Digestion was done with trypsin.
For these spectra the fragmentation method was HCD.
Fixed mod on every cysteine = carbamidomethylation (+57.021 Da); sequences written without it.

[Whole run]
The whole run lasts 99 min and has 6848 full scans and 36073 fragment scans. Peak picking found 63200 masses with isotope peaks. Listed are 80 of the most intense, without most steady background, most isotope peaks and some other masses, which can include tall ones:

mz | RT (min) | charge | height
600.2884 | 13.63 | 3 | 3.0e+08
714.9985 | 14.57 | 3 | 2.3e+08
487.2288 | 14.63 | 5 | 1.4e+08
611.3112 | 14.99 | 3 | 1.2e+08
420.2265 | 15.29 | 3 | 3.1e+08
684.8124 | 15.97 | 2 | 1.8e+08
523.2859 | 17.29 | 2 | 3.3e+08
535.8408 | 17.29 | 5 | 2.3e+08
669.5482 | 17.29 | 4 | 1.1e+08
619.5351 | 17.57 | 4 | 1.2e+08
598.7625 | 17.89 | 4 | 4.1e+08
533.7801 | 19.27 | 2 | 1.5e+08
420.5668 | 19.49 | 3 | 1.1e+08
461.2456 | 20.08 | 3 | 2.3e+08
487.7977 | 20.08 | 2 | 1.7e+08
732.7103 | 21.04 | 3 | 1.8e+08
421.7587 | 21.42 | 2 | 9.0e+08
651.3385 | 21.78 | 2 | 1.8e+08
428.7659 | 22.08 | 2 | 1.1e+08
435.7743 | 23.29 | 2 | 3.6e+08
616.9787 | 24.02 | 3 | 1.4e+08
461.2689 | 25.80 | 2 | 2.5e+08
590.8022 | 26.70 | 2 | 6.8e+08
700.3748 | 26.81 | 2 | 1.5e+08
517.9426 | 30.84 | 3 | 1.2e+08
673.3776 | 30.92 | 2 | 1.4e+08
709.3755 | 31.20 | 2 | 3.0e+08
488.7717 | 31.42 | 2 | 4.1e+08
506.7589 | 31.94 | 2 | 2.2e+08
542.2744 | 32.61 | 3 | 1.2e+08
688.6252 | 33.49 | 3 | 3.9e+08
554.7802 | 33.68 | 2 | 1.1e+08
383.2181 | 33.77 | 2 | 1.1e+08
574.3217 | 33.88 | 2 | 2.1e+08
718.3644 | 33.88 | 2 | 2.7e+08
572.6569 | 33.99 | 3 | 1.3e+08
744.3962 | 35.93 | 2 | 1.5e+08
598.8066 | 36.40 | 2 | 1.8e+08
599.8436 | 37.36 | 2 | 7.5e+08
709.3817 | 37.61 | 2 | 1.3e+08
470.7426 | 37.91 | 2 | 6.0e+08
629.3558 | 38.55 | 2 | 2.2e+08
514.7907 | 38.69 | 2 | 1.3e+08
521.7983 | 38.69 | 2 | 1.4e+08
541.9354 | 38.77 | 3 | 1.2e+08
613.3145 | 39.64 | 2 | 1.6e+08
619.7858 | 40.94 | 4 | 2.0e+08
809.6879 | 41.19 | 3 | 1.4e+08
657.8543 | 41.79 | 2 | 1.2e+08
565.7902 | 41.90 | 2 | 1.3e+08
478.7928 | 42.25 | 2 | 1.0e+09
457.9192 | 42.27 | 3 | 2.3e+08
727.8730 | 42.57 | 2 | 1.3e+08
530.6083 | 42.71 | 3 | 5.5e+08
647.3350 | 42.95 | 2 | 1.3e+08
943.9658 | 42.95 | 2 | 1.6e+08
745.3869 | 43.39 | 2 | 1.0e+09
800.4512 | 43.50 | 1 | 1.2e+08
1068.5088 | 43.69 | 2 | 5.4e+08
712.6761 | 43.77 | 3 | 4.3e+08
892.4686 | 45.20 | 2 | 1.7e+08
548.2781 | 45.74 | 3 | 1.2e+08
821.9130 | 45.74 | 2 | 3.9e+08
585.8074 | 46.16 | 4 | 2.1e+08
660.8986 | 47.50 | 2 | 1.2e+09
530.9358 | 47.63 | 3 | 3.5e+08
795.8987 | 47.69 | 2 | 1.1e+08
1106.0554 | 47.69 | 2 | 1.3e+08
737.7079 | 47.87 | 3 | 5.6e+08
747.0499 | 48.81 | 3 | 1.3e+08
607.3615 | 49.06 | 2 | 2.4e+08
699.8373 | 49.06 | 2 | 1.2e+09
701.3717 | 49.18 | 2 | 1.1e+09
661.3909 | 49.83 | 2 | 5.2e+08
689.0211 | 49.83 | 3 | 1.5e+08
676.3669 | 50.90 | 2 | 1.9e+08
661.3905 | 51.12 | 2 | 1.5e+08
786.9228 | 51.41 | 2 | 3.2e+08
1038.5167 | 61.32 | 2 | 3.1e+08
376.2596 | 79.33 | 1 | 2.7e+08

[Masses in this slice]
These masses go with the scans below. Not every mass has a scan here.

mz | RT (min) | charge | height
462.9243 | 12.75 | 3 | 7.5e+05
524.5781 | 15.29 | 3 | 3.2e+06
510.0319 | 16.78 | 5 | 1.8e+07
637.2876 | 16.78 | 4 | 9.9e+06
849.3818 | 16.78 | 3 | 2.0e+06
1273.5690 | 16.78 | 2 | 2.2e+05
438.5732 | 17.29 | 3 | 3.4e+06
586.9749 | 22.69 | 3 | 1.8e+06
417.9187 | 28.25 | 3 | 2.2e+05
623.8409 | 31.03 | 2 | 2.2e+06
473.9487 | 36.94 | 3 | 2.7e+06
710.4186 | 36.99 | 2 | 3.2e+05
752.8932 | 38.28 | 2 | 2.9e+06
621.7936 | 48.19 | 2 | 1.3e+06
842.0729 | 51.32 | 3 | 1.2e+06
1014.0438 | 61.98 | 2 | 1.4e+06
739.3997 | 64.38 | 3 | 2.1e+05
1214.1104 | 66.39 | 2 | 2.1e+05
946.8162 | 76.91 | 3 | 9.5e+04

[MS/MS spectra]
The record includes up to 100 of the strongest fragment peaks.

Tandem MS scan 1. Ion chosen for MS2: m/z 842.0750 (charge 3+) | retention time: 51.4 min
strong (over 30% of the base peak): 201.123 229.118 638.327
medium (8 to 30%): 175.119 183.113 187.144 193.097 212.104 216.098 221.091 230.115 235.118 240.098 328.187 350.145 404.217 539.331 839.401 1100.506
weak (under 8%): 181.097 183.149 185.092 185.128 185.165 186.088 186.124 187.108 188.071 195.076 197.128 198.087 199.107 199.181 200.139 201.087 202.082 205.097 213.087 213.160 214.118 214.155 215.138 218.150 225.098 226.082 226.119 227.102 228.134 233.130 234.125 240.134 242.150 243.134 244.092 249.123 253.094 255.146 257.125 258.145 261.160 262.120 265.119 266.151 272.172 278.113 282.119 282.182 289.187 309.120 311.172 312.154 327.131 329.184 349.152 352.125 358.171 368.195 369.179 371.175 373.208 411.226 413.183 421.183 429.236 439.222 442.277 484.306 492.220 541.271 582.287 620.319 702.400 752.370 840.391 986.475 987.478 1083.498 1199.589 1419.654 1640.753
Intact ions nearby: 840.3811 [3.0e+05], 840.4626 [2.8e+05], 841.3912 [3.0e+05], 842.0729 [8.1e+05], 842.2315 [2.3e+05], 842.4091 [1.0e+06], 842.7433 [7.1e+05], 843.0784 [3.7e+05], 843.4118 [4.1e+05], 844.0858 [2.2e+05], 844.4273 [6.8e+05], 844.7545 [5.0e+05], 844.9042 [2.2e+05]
Top hit: DLVTQQSLGYGYVNFSNPHDAAK (99%)
Peak annotations: a2+ 201.123; b2+ 229.118; y6+ 638.327; y10+ 1100.506; int. PHD 350.145; y8+ 839.401; b3+ 328.187; y4+ 404.217; y2+ 218.150; y5+ 541.271; int. PHDAA 492.220; y11+ 1199.589; int. GYG 278.113; int. TQQ 358.171; y3+ 289.187; int. SLG 258.145; y9+ M+1 987.478; y13+ 1419.654; y7+ 752.370; y9+ 986.475; int. VTQ 329.184; b4-H2O+ 411.226; y6-H2O+ 620.319; y2-H2O+ 200.139; int. VTQ-H2O 311.172; b4+ 429.236; int. PHDA 421.183; y10-NH3+ 1083.498; int. SLG-H2O 240.134; int. NFS 349.152

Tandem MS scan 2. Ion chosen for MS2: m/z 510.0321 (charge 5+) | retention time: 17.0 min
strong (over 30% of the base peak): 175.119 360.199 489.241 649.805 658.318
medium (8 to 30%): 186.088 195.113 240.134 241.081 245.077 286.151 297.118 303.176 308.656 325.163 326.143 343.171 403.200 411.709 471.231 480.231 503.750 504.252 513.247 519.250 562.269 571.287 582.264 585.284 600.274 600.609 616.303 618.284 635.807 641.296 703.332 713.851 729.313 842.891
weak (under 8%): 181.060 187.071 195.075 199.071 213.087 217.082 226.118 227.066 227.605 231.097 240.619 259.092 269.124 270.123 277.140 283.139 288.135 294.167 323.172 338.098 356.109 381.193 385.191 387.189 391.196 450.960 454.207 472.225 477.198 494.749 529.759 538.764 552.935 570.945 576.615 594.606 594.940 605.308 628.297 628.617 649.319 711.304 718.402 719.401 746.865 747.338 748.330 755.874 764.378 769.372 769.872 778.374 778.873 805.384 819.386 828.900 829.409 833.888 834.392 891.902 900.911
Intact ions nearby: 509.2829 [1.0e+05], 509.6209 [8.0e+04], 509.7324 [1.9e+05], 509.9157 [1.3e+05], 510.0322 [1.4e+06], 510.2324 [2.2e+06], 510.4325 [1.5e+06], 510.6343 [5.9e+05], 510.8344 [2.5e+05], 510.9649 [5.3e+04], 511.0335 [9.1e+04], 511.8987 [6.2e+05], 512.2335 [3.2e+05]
Top hit: RHGEWRPSYEKEEDEEEGQR (99%)
Peak annotations: y3+ 360.199; b10++ 649.805; y1+ 175.119; y4+ 489.241; int. EE-H2O 241.081; b4+ 480.231; b9++ 585.284; y4-H2O+ 471.231; b11++ 713.851; y5+ 618.284; b6++ 411.709; b14+++ 600.609; y2-NH3+ 286.151; y3-NH3+ 343.171; b8++ M+1 504.252; y5-H2O+ 600.274; int. GQ 186.088; b12+++ 519.250; b8++ 503.750; y2+ 303.176; int. ED 245.077; b13++ 842.891; b13+++ 562.269; b6-NH3++ 403.200; y6-H2O+ 729.313; b10-NH3++ 641.296; int. EE 259.092; b12-H2O++ M+1 769.872; int. ED-CO 217.082; b8-H2O++ 494.749; int. ED-H2O 227.066; b2+ 294.167; b12++ M+1 778.873; int. EE-CO 231.097; b12++ 778.374; int. GE 187.071; int. EKE 387.189; int. PSYE 477.198; b12-H2O++ 769.372; b2-NH3+ 277.140; b13-H2O++ M+1 834.392; b6-NH3+ 805.384; b4++ 240.619; b14-NH3++ 891.902; b13-H2O++ 833.888

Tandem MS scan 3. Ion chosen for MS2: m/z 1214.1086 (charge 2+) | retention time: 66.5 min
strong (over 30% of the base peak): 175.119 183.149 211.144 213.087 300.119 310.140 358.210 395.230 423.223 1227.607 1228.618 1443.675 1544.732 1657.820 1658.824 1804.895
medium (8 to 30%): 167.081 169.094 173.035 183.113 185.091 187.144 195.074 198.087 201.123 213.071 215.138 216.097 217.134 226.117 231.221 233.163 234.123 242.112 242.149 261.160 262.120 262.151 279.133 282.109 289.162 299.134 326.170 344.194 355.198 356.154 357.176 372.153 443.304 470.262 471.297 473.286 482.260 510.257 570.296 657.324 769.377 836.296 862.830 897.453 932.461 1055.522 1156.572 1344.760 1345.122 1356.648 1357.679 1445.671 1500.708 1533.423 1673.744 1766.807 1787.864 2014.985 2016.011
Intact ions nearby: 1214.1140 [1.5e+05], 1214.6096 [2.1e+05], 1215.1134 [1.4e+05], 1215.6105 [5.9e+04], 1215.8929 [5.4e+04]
Top hit: ISPDPIFLTSEATSAGGFYAINR (99%)
Peak annotations: y15+ 1544.732; y1+ 175.119; int. PIF 358.210; y16+ M+1 1658.824; y16+ 1657.820; y17+ 1804.895; y14+ 1443.675; int. PDP 310.140; int. PDPI 423.223; y12+ M+1 1228.618; int. SPD 300.119; y12+ 1227.607; y10+ 1055.522; y11+ 1156.572; b2+ 201.123; y8+ 897.453; y13+ 1356.648; y2+ 289.162; int. DPI 326.170; int. SAG 216.097; int. PIFL 471.297; int. SPD-H2O 282.109; y17-NH3+ 1787.864; b2-H2O+ 183.113; int. SAG-H2O 198.087; a5+ 482.260; b5+ 510.257; int. GGF 262.120; y4+ 473.286

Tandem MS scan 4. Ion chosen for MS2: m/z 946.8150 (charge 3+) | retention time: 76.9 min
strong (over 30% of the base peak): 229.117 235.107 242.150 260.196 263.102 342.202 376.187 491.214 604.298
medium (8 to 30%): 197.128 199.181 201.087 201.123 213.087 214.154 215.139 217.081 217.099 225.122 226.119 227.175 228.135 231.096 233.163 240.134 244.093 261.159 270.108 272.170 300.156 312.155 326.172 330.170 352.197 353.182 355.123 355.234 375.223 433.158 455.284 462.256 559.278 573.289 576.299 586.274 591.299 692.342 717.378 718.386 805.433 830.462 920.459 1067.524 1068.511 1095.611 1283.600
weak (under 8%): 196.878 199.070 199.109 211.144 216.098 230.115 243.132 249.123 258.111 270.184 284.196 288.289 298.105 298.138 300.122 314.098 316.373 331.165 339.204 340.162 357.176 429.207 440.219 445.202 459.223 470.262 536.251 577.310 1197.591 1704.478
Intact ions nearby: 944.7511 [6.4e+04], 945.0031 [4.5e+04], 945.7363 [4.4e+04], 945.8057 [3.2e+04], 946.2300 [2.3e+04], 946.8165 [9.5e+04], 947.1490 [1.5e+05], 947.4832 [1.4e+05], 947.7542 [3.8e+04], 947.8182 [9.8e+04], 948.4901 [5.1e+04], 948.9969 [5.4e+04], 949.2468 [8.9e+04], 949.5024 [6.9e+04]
Top hit: DFLDILLQLQADGLSEFDLTESDLK (99%)
Peak annotations: a2+ 235.107; b2+ 263.102; b4+ 491.214; int. LQ 242.150; b5+ 604.298; int. LD 229.117; y2+ 260.196; b3+ 376.187; int. LDI 342.202; y6+ 692.342; int. IL-CO 199.181; int. LS 201.123; y4+ 462.256; y7+ 805.433; int. SE 217.081; int. LLQ 355.234; int. LT-H2O 197.128; int. IL 227.175; y8+ 920.459; y11+ 1283.600; y5+ 591.299; int. FL 261.159; int. LDIL 455.284; int. LT 215.139; int. TESD 433.158; b6+ 717.378; int. ADG 244.093; y3+ 375.223; y5-H2O+ 573.289; int. TE-H2O 213.087; int. FL-CO 233.163; y9+ 1067.524; int. LQ-CO 214.154; int. TE 231.096; b7+ 830.462; a5+ 576.299; int. ADGL 357.176; int. SE-H2O 199.070

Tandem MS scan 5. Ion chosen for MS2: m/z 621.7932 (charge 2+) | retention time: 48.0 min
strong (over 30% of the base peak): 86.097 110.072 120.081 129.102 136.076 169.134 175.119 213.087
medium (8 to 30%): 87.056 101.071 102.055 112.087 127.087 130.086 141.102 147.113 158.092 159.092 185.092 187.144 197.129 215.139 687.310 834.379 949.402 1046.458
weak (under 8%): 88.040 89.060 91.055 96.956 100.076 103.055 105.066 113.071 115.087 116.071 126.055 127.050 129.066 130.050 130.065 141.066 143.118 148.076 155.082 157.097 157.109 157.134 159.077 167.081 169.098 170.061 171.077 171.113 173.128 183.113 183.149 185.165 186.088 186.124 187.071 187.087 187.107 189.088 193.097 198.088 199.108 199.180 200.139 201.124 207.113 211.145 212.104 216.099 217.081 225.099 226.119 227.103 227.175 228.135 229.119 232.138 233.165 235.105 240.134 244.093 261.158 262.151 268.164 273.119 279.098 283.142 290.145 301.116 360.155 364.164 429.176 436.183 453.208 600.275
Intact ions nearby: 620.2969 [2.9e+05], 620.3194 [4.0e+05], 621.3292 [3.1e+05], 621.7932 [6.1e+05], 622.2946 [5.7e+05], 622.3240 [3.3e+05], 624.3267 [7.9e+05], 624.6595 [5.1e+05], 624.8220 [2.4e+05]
Top hit: PVPDFSFYDR (99%)
Peak annotations: a2+ 169.134; immonium F 120.081; y1+ 175.119; immonium Y 136.076; y6+ 834.379; b2+ 197.129; y8+ 1046.458; y7+ 949.402; y1-NH3+ 158.092; y5+ 687.310; immonium R-NH3 112.087; y4+ 600.275; int. PDF 360.155; y2-NH3+ 273.119; immonium D 88.040; y3+ 453.208; y3-NH3+ 436.183; y1-H2O+ 157.109; y2+ 290.145

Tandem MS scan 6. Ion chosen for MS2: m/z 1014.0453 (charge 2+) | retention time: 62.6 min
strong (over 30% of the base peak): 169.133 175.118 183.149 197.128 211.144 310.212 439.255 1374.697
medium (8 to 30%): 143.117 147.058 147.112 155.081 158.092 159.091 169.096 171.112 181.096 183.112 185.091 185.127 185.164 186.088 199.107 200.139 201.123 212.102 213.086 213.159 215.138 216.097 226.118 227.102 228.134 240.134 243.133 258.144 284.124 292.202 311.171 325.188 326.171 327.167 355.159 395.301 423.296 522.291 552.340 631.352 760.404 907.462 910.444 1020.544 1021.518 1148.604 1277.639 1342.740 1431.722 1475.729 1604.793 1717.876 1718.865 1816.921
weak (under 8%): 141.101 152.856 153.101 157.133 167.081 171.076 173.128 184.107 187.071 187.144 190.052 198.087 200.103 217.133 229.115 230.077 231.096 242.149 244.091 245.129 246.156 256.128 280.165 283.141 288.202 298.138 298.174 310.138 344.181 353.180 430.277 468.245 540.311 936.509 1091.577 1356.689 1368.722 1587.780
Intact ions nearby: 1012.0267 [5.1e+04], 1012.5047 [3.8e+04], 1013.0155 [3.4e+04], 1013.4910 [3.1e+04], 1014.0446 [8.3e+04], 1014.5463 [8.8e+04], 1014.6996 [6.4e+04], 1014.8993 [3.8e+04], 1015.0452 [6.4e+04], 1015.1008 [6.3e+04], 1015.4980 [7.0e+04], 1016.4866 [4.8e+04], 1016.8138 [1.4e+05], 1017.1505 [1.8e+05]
Top hit: no confident match

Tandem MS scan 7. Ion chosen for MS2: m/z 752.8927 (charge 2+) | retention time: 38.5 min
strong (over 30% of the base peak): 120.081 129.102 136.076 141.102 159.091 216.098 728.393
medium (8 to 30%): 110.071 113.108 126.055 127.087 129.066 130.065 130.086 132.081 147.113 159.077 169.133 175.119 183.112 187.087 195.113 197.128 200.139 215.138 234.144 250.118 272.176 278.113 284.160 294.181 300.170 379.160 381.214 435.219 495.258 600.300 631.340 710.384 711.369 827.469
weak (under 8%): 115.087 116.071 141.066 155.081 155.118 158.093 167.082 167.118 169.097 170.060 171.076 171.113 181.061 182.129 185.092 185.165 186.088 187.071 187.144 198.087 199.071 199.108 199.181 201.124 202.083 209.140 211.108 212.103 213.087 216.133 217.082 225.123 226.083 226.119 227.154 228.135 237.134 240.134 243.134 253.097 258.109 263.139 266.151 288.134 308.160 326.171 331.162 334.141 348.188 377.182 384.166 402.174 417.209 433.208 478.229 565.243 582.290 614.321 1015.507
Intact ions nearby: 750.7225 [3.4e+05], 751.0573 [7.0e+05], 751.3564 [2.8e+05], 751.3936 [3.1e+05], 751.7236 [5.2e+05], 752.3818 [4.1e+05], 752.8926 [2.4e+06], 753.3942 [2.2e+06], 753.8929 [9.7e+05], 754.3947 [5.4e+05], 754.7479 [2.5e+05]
Top hit: IWTNYVPPVSNSK (99%)
Peak annotations: y7+ 728.393; immonium W 159.091; immonium Y 136.076; y1-H2O+ 129.102; a2+ 272.176; y4+ 435.219; y6+ 631.340; b2+ 300.170; int. TNY 379.160; int. VPP 294.181; y1+ 147.113; y2+ 234.144; y7-NH3+ 711.369; y7-H2O+ 710.384; int. PPVS 381.214; y1-NH3+ 130.086; y8+ 827.469; int. PVS 284.160; int. PPVSN 495.258; int. PPVSNS 582.290; y3+ 348.188; int. NYV 377.182; int. TNYV 478.229; int. PVS-H2O 266.151; int. WTNY 565.243; int. WTN-H2O 384.166; y3-NH3+ 331.162; y4-H2O+ 417.209; int. WTN 402.174; y2-H2O+ 216.133

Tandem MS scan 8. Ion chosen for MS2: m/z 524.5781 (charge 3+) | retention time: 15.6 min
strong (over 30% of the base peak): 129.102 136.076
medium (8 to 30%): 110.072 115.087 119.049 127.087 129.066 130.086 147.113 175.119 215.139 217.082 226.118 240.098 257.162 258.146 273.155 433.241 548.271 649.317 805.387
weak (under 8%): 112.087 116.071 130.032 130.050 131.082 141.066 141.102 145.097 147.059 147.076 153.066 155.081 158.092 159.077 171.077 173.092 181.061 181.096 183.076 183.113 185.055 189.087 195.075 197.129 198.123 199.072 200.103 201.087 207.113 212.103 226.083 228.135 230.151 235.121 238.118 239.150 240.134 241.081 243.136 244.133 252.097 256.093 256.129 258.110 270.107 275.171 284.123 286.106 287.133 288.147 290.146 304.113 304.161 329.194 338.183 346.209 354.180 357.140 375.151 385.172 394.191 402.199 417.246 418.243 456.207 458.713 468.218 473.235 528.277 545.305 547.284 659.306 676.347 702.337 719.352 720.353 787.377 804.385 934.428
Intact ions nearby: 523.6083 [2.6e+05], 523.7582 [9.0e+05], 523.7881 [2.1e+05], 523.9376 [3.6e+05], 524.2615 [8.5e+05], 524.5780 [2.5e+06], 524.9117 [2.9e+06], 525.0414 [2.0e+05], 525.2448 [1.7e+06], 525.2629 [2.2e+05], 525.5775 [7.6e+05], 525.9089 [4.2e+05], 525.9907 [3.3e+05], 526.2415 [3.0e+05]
Top hit: TK(+43.01)EASEYATDSAQK (85%)
Peak annotations: immonium Y 136.076; y1-H2O+ 129.102; y2-NH3+ 258.146; y1+ 147.113; y6+ 649.317; y4+ 433.241; y1-NH3+ 130.086; b2+ 273.155; y5+ 548.271; y2-H2O+ 257.162; y7+ 720.353; b2-NH3+ 256.129; b3+ 402.199; y2+ 275.171; y7-H2O+ 702.337; b3-NH3+ 385.172; int. TDS-H2O 286.106; y3+ 346.209; int. TDS 304.113; b4+ 473.235; b4-NH3+ 456.207; int. SAQ 287.133; int. ATDS 375.151

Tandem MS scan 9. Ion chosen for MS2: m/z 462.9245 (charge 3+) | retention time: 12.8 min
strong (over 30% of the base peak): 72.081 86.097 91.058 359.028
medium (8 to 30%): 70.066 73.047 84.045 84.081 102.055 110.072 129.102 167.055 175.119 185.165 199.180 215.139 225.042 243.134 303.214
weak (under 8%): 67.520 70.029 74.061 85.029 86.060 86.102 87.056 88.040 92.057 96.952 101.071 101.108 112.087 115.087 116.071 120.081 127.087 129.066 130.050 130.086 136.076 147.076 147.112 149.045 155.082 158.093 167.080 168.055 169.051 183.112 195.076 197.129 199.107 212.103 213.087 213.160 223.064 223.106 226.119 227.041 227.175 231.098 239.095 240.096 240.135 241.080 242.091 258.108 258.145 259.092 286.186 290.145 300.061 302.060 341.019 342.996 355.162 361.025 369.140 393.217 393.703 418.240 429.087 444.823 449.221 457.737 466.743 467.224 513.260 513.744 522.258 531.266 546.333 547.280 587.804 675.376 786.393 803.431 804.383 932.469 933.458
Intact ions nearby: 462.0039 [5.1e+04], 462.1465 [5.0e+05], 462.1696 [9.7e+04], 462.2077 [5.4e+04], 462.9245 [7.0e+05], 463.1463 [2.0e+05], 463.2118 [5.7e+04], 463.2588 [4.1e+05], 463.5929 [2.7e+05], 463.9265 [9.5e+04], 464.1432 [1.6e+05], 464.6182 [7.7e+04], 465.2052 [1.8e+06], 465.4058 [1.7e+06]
Top hit: VLLEEQEKDRK (99%)
Peak annotations: immonium L/I 86.097; immonium V 72.081; a2+ 185.165; immonium K-NH3 84.081; immonium E-H2O 84.045; y1-H2O+ 129.102; immonium E 102.055; y2+ 303.214; y3+ 418.240; immonium Q 101.071; b2+ 213.160; y4+ 546.333; y5+ 675.376; y1-NH3+ 130.086; immonium R-NH3 112.087; y8++ 531.266; y1+ 147.112; y7-H2O++ 457.737; y8-H2O++ 522.258; y7+ 932.469; y6+ 803.431; immonium D 88.040; y1++ 74.061; y9++ 587.804; immonium K 101.108; y6-NH3++ 393.703; y2-NH3+ 286.186; y6-H2O++ 393.217; y7++ 466.743

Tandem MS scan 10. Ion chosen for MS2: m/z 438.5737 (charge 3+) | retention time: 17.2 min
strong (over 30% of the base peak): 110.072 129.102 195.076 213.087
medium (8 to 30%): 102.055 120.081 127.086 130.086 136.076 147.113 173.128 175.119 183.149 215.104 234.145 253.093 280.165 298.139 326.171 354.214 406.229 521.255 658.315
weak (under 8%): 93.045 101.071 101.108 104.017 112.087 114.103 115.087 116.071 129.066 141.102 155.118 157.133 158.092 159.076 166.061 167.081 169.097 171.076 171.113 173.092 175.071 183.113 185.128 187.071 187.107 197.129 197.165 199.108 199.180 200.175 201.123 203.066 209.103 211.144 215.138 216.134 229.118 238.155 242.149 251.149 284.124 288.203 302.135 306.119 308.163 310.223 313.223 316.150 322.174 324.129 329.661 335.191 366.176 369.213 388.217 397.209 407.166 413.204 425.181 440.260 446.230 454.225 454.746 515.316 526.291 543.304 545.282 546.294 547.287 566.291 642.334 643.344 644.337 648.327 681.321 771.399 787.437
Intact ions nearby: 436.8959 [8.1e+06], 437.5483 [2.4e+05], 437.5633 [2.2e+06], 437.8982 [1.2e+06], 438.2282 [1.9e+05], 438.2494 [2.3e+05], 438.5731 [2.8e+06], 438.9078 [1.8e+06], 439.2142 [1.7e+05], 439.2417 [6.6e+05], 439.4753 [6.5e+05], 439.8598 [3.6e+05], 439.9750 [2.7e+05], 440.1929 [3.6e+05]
Top hit: KVDSLIHDATSK (99%)
Peak annotations: y1-H2O+ 129.102; immonium H 110.072; y1-NH3+ 130.086; y1+ 147.113; y2+ 234.145; y6+ 658.315; y5+ 521.255; int. DSL-H2O 298.139; b3-NH3+ 326.171; y4+ 406.229; y6++ 329.661; int. HDA 324.129; int. DSL 316.150; a1+ 101.108; int. VDS 302.135; y2-H2O+ 216.134; int. VDS-H2O 284.124; y3+ 335.191; y7+ 771.399; b2-NH3+ 211.144; b8++ 454.746; int. IHD 366.176; b5-NH3+ 526.291; b8-NH3++ 446.230; b4-NH3+ 413.204; a2+ 200.175; y4-H2O+ 388.217

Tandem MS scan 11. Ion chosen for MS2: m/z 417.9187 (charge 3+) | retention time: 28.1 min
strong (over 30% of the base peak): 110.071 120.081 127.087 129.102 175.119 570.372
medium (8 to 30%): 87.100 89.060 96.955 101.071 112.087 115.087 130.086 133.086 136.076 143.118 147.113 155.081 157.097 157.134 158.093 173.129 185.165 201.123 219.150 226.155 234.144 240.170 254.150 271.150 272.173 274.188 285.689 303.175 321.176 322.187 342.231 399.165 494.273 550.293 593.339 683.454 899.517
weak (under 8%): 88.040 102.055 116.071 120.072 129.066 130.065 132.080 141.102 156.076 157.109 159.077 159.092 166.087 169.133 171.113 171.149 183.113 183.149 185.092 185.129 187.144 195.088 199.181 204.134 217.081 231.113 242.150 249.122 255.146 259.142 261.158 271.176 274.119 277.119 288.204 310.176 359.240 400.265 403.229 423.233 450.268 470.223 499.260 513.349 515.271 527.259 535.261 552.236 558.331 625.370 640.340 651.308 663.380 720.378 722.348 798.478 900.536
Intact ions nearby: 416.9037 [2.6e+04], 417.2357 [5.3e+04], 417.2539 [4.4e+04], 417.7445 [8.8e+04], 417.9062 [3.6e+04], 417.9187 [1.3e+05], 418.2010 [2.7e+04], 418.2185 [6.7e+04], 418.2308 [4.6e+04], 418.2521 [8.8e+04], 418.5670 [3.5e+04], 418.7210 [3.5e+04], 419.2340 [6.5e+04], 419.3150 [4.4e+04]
Top hit: VPGVTDIGLKPR (99%)
Peak annotations: y1+ 175.119; y5+ 570.372; y6++ 342.231; y2+ 272.173; y6+ 683.454; y1-NH3+ 158.093; y5++ 285.689; y8+ 899.517; a3+ 226.155; immonium R-NH3 112.087; b3+ 254.150; a2+ 169.133; immonium D 88.040; y3+ 400.265; y8++ 450.268; y7+ 798.478; y4+ 513.349; y1-H2O+ 157.109; y2-NH3+ 255.146

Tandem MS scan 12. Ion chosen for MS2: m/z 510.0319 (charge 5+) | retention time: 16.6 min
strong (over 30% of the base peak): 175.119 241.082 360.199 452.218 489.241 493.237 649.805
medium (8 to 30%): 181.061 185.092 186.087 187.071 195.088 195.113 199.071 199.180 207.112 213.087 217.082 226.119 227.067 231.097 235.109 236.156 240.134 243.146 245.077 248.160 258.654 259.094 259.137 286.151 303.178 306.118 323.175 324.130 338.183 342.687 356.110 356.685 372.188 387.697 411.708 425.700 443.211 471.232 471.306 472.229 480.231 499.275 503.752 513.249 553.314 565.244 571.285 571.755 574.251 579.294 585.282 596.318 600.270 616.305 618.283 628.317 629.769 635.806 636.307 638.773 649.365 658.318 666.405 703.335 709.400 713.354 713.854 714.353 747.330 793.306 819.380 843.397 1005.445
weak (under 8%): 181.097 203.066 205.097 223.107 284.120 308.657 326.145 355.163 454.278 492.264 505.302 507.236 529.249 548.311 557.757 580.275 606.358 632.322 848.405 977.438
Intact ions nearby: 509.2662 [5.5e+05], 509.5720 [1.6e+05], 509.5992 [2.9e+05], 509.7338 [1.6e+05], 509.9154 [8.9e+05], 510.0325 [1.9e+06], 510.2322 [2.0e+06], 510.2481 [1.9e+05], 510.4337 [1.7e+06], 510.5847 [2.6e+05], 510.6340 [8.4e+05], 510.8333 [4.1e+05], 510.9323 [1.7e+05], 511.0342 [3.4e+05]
The same precursor as scan 2 and at about the same time. Shared peaks include that scan's b9++, b10++, b11++, y1+, y2+, y3+, y4+ and y5+.
Top hit: RHGEWRPSYEKEEDEEEGQR (99%)
Peak annotations: y1+ 175.119; y3+ 360.199; b10++ 649.805; y4+ 489.241; y4-H2O+ 471.232; y2-NH3+ 286.151; y5+ 618.283; b4+ 480.231; b9++ 585.282; b6++ 411.708; b11++ M+1 714.353; int. HGE-H2O 306.118; b11++ 713.854; y6+ 747.330; b8++ 503.752; y5-H2O+ 600.270; y2+ 303.178; int. EWR 472.229; int. HGE 324.130; int. GEWR 529.249

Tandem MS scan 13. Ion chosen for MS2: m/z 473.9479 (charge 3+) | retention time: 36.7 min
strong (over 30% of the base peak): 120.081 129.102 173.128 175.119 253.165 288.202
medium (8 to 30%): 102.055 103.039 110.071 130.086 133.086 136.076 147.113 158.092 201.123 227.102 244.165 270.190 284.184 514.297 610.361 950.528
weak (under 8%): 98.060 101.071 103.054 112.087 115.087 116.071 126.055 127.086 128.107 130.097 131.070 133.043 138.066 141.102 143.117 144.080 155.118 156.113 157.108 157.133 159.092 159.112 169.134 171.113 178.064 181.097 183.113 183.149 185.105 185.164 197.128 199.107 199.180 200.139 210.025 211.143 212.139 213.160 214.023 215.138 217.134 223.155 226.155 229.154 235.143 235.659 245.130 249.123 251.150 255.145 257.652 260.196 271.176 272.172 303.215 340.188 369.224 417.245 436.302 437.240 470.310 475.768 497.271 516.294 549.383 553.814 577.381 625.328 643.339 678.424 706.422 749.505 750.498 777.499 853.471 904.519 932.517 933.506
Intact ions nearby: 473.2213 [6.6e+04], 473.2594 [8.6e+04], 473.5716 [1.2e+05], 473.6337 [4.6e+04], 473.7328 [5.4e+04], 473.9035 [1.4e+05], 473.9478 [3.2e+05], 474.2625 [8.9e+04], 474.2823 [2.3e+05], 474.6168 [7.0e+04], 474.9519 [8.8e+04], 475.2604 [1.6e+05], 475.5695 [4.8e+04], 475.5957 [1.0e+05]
Top hit: SLIRPPLEPEIR (99%)
Peak annotations: a2+ 173.128; y1+ 175.119; y2+ 288.202; y4+ 514.297; immonium E 102.055; b5++ 284.184; b2+ 201.123; y8+ 950.528; y2-H2O+ 270.190; y10++ 610.361; y1-NH3+ 158.092; immonium R-NH3 112.087; y4++ 257.652; b4+ 470.310; a7+ 749.505; y8-H2O+ 932.517; int. PPLE 437.240; y2-NH3+ 271.176; y3+ 417.245; y5+ 643.339; int. PLE 340.188; y8++ 475.768; y1-H2O+ 157.108; y8-NH3+ 933.506; y9++ 553.814; y4-NH3+ 497.271; b2-H2O+ 183.113; b4++ 235.659; y7+ 853.471; y5-H2O+ 625.328; b7+ 777.499

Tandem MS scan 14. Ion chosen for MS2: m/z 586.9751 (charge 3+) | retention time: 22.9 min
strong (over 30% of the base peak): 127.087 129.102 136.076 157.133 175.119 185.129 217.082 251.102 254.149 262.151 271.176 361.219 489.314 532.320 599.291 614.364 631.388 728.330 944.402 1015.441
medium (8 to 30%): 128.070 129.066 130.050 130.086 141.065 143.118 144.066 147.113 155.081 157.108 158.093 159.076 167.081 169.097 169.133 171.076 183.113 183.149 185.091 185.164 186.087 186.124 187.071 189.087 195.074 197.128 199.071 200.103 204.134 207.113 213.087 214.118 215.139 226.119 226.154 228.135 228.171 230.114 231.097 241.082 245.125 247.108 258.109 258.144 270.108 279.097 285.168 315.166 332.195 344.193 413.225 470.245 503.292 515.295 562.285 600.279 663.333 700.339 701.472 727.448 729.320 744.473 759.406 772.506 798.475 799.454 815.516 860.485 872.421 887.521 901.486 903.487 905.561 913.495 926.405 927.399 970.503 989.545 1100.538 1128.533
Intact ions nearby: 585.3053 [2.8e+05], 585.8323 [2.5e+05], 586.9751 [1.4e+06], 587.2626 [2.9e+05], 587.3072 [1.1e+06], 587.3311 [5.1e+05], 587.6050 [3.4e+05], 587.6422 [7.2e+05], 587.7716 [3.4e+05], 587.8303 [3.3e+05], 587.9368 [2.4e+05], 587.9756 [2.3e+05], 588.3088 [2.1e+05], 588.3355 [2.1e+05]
Top hit: RQQGEETDAIVK(+43.01)VSR (90%)
Peak annotations: y1+ 175.119; y5+ 631.388; b8+ 944.402; y5-NH3+ 614.364; b9+ 1015.441; b5+ 599.291; y3+ 361.219; y4+ 532.320; y2+ 262.151; b6+ 728.330; b2+ 285.168; y4-NH3+ 515.295; y1-NH3+ 158.093; y6+ 744.473; y2-NH3+ 245.125; b3+ 413.225; b4+ 470.245; b10+ 1128.533; a10+ 1100.538; a6+ 700.339; y7-NH3+ 798.475; y7+ 815.516; y6-NH3+ 727.448; y1-H2O+ 157.108; y3-NH3+ 344.193; b3++ 207.113; b8-H2O+ 926.405

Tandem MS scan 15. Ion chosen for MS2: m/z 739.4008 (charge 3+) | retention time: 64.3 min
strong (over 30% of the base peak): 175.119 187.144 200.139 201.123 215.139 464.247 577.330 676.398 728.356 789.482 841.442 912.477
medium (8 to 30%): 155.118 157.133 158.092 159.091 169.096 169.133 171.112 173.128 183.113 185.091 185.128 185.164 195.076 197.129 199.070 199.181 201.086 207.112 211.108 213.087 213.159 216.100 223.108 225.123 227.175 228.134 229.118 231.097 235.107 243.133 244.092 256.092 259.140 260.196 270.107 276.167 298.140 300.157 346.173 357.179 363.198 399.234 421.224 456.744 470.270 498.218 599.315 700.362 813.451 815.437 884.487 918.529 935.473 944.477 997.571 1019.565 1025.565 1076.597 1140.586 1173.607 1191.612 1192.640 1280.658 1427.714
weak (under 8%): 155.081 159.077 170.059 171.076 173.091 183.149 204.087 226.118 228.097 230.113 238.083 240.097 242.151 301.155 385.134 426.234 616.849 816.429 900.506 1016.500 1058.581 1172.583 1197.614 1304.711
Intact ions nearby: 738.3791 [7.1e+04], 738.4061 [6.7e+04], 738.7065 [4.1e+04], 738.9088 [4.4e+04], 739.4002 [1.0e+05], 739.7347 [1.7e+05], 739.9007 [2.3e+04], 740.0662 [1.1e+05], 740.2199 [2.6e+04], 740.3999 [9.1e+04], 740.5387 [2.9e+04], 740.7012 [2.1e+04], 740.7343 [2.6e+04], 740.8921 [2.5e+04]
Top hit: RIEAEELALDGTEIVITSTR (99%)
Peak annotations: b6+ 728.356; b8+ 912.477; y6+ 676.398; y5+ 577.330; y1+ 175.119; b7+ 841.442; int. IT 215.139; y4+ 464.247; int. IT-CO 187.144; y7+ 789.482; int. LD-CO 201.123; y3+ 363.198; int. IE 243.133; y11+ 1191.612; a8+ 884.487; y10+ 1076.597; b10+ 1140.586; int. IV 213.159; b5+ 599.315; y8+ 918.529; int. LA 185.128; int. LD 229.118; int. LA-CO 157.133; int. IV-CO 185.164; int. IT-H2O 197.129; b13+ 1427.714; b9+ 1025.565; a6+ 700.362; int. ALDG 357.179; b5++ 300.157; y2-NH3+ 259.140; int. TE-H2O 213.087; y1-NH3+ 158.092; y11-H2O+ 1173.607; a7+ 813.451; y2+ 276.167; b7++ 421.224; a9+ 997.571; int. TE 231.097; y3-NH3+ 346.173; int. IE-H2O 225.123; b8++ 456.744; b3+ 399.234; int. EA 201.086; b12-H2O+ 1280.658; b4+ 470.270; y9+ 1019.565; y12+ 1304.711; y10-H2O+ 1058.581; int. EA-CO 173.091; int. GT 159.077; y8-H2O+ 900.506; b11+ 1197.614

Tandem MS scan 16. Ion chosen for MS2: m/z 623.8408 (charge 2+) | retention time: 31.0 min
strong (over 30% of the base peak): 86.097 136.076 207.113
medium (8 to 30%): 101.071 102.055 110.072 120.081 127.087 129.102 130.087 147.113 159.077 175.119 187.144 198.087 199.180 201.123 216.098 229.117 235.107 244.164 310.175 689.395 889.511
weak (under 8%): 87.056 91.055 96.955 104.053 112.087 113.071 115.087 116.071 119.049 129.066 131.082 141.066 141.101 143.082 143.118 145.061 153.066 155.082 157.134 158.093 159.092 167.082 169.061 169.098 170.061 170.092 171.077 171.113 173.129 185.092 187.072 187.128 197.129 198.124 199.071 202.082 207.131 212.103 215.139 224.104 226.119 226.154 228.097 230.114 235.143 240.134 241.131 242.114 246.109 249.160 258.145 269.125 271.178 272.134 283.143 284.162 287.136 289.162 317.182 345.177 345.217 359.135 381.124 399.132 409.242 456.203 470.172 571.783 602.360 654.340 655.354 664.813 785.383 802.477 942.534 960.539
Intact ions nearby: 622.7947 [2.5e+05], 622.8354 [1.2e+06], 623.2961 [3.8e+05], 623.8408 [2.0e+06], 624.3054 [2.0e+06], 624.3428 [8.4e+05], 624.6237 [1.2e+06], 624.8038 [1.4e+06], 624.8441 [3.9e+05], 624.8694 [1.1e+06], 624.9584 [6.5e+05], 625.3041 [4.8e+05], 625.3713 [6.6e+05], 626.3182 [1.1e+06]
Top hit: AGSAASLSTLVNR (99%)
Peak annotations: immonium L/I 86.097; y1+ 175.119; b3-H2O+ 198.087; a2+ 101.071; y8+ 889.511; b3+ 216.098; y6+ 689.395; b2+ 129.066; b4-H2O+ 269.125; y1-NH3+ 158.093; immonium R-NH3 112.087; y9+ 960.539; int. SAA-H2O 212.103; immonium N 87.056; y5+ 602.360; y7+ 802.477; y2-NH3+ 272.134; y2+ 289.162; int. SAA 230.114; b4+ 287.136; y9-H2O+ 942.534

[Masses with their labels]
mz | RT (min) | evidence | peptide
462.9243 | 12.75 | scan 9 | VLLEEQEKDRK
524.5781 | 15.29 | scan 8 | TK(+43.01)EASEYATDSAQK
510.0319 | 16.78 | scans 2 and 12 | RHGEWRPSYEKEEDEEEGQR
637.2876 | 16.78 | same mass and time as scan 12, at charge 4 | RHGEWRPSYEKEEDEEEGQR
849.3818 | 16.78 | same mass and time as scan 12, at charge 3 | RHGEWRPSYEKEEDEEEGQR
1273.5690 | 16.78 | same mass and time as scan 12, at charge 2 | RHGEWRPSYEKEEDEEEGQR
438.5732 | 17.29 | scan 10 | KVDSLIHDATSK
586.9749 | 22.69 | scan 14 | RQQGEETDAIVK(+43.01)VSR
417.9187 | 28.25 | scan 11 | VPGVTDIGLKPR
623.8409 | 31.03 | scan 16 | AGSAASLSTLVNR
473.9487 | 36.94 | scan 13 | SLIRPPLEPEIR
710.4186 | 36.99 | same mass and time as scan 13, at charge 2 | SLIRPPLEPEIR
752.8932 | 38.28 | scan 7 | IWTNYVPPVSNSK
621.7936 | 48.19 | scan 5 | PVPDFSFYDR
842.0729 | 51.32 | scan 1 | DLVTQQSLGYGYVNFSNPHDAAK
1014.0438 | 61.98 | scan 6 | unlabelled
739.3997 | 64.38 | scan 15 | RIEAEELALDGTEIVITSTR
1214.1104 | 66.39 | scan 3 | ISPDPIFLTSEATSAGGFYAINR
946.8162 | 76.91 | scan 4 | DFLDILLQLQADGLSEFDLTESDLK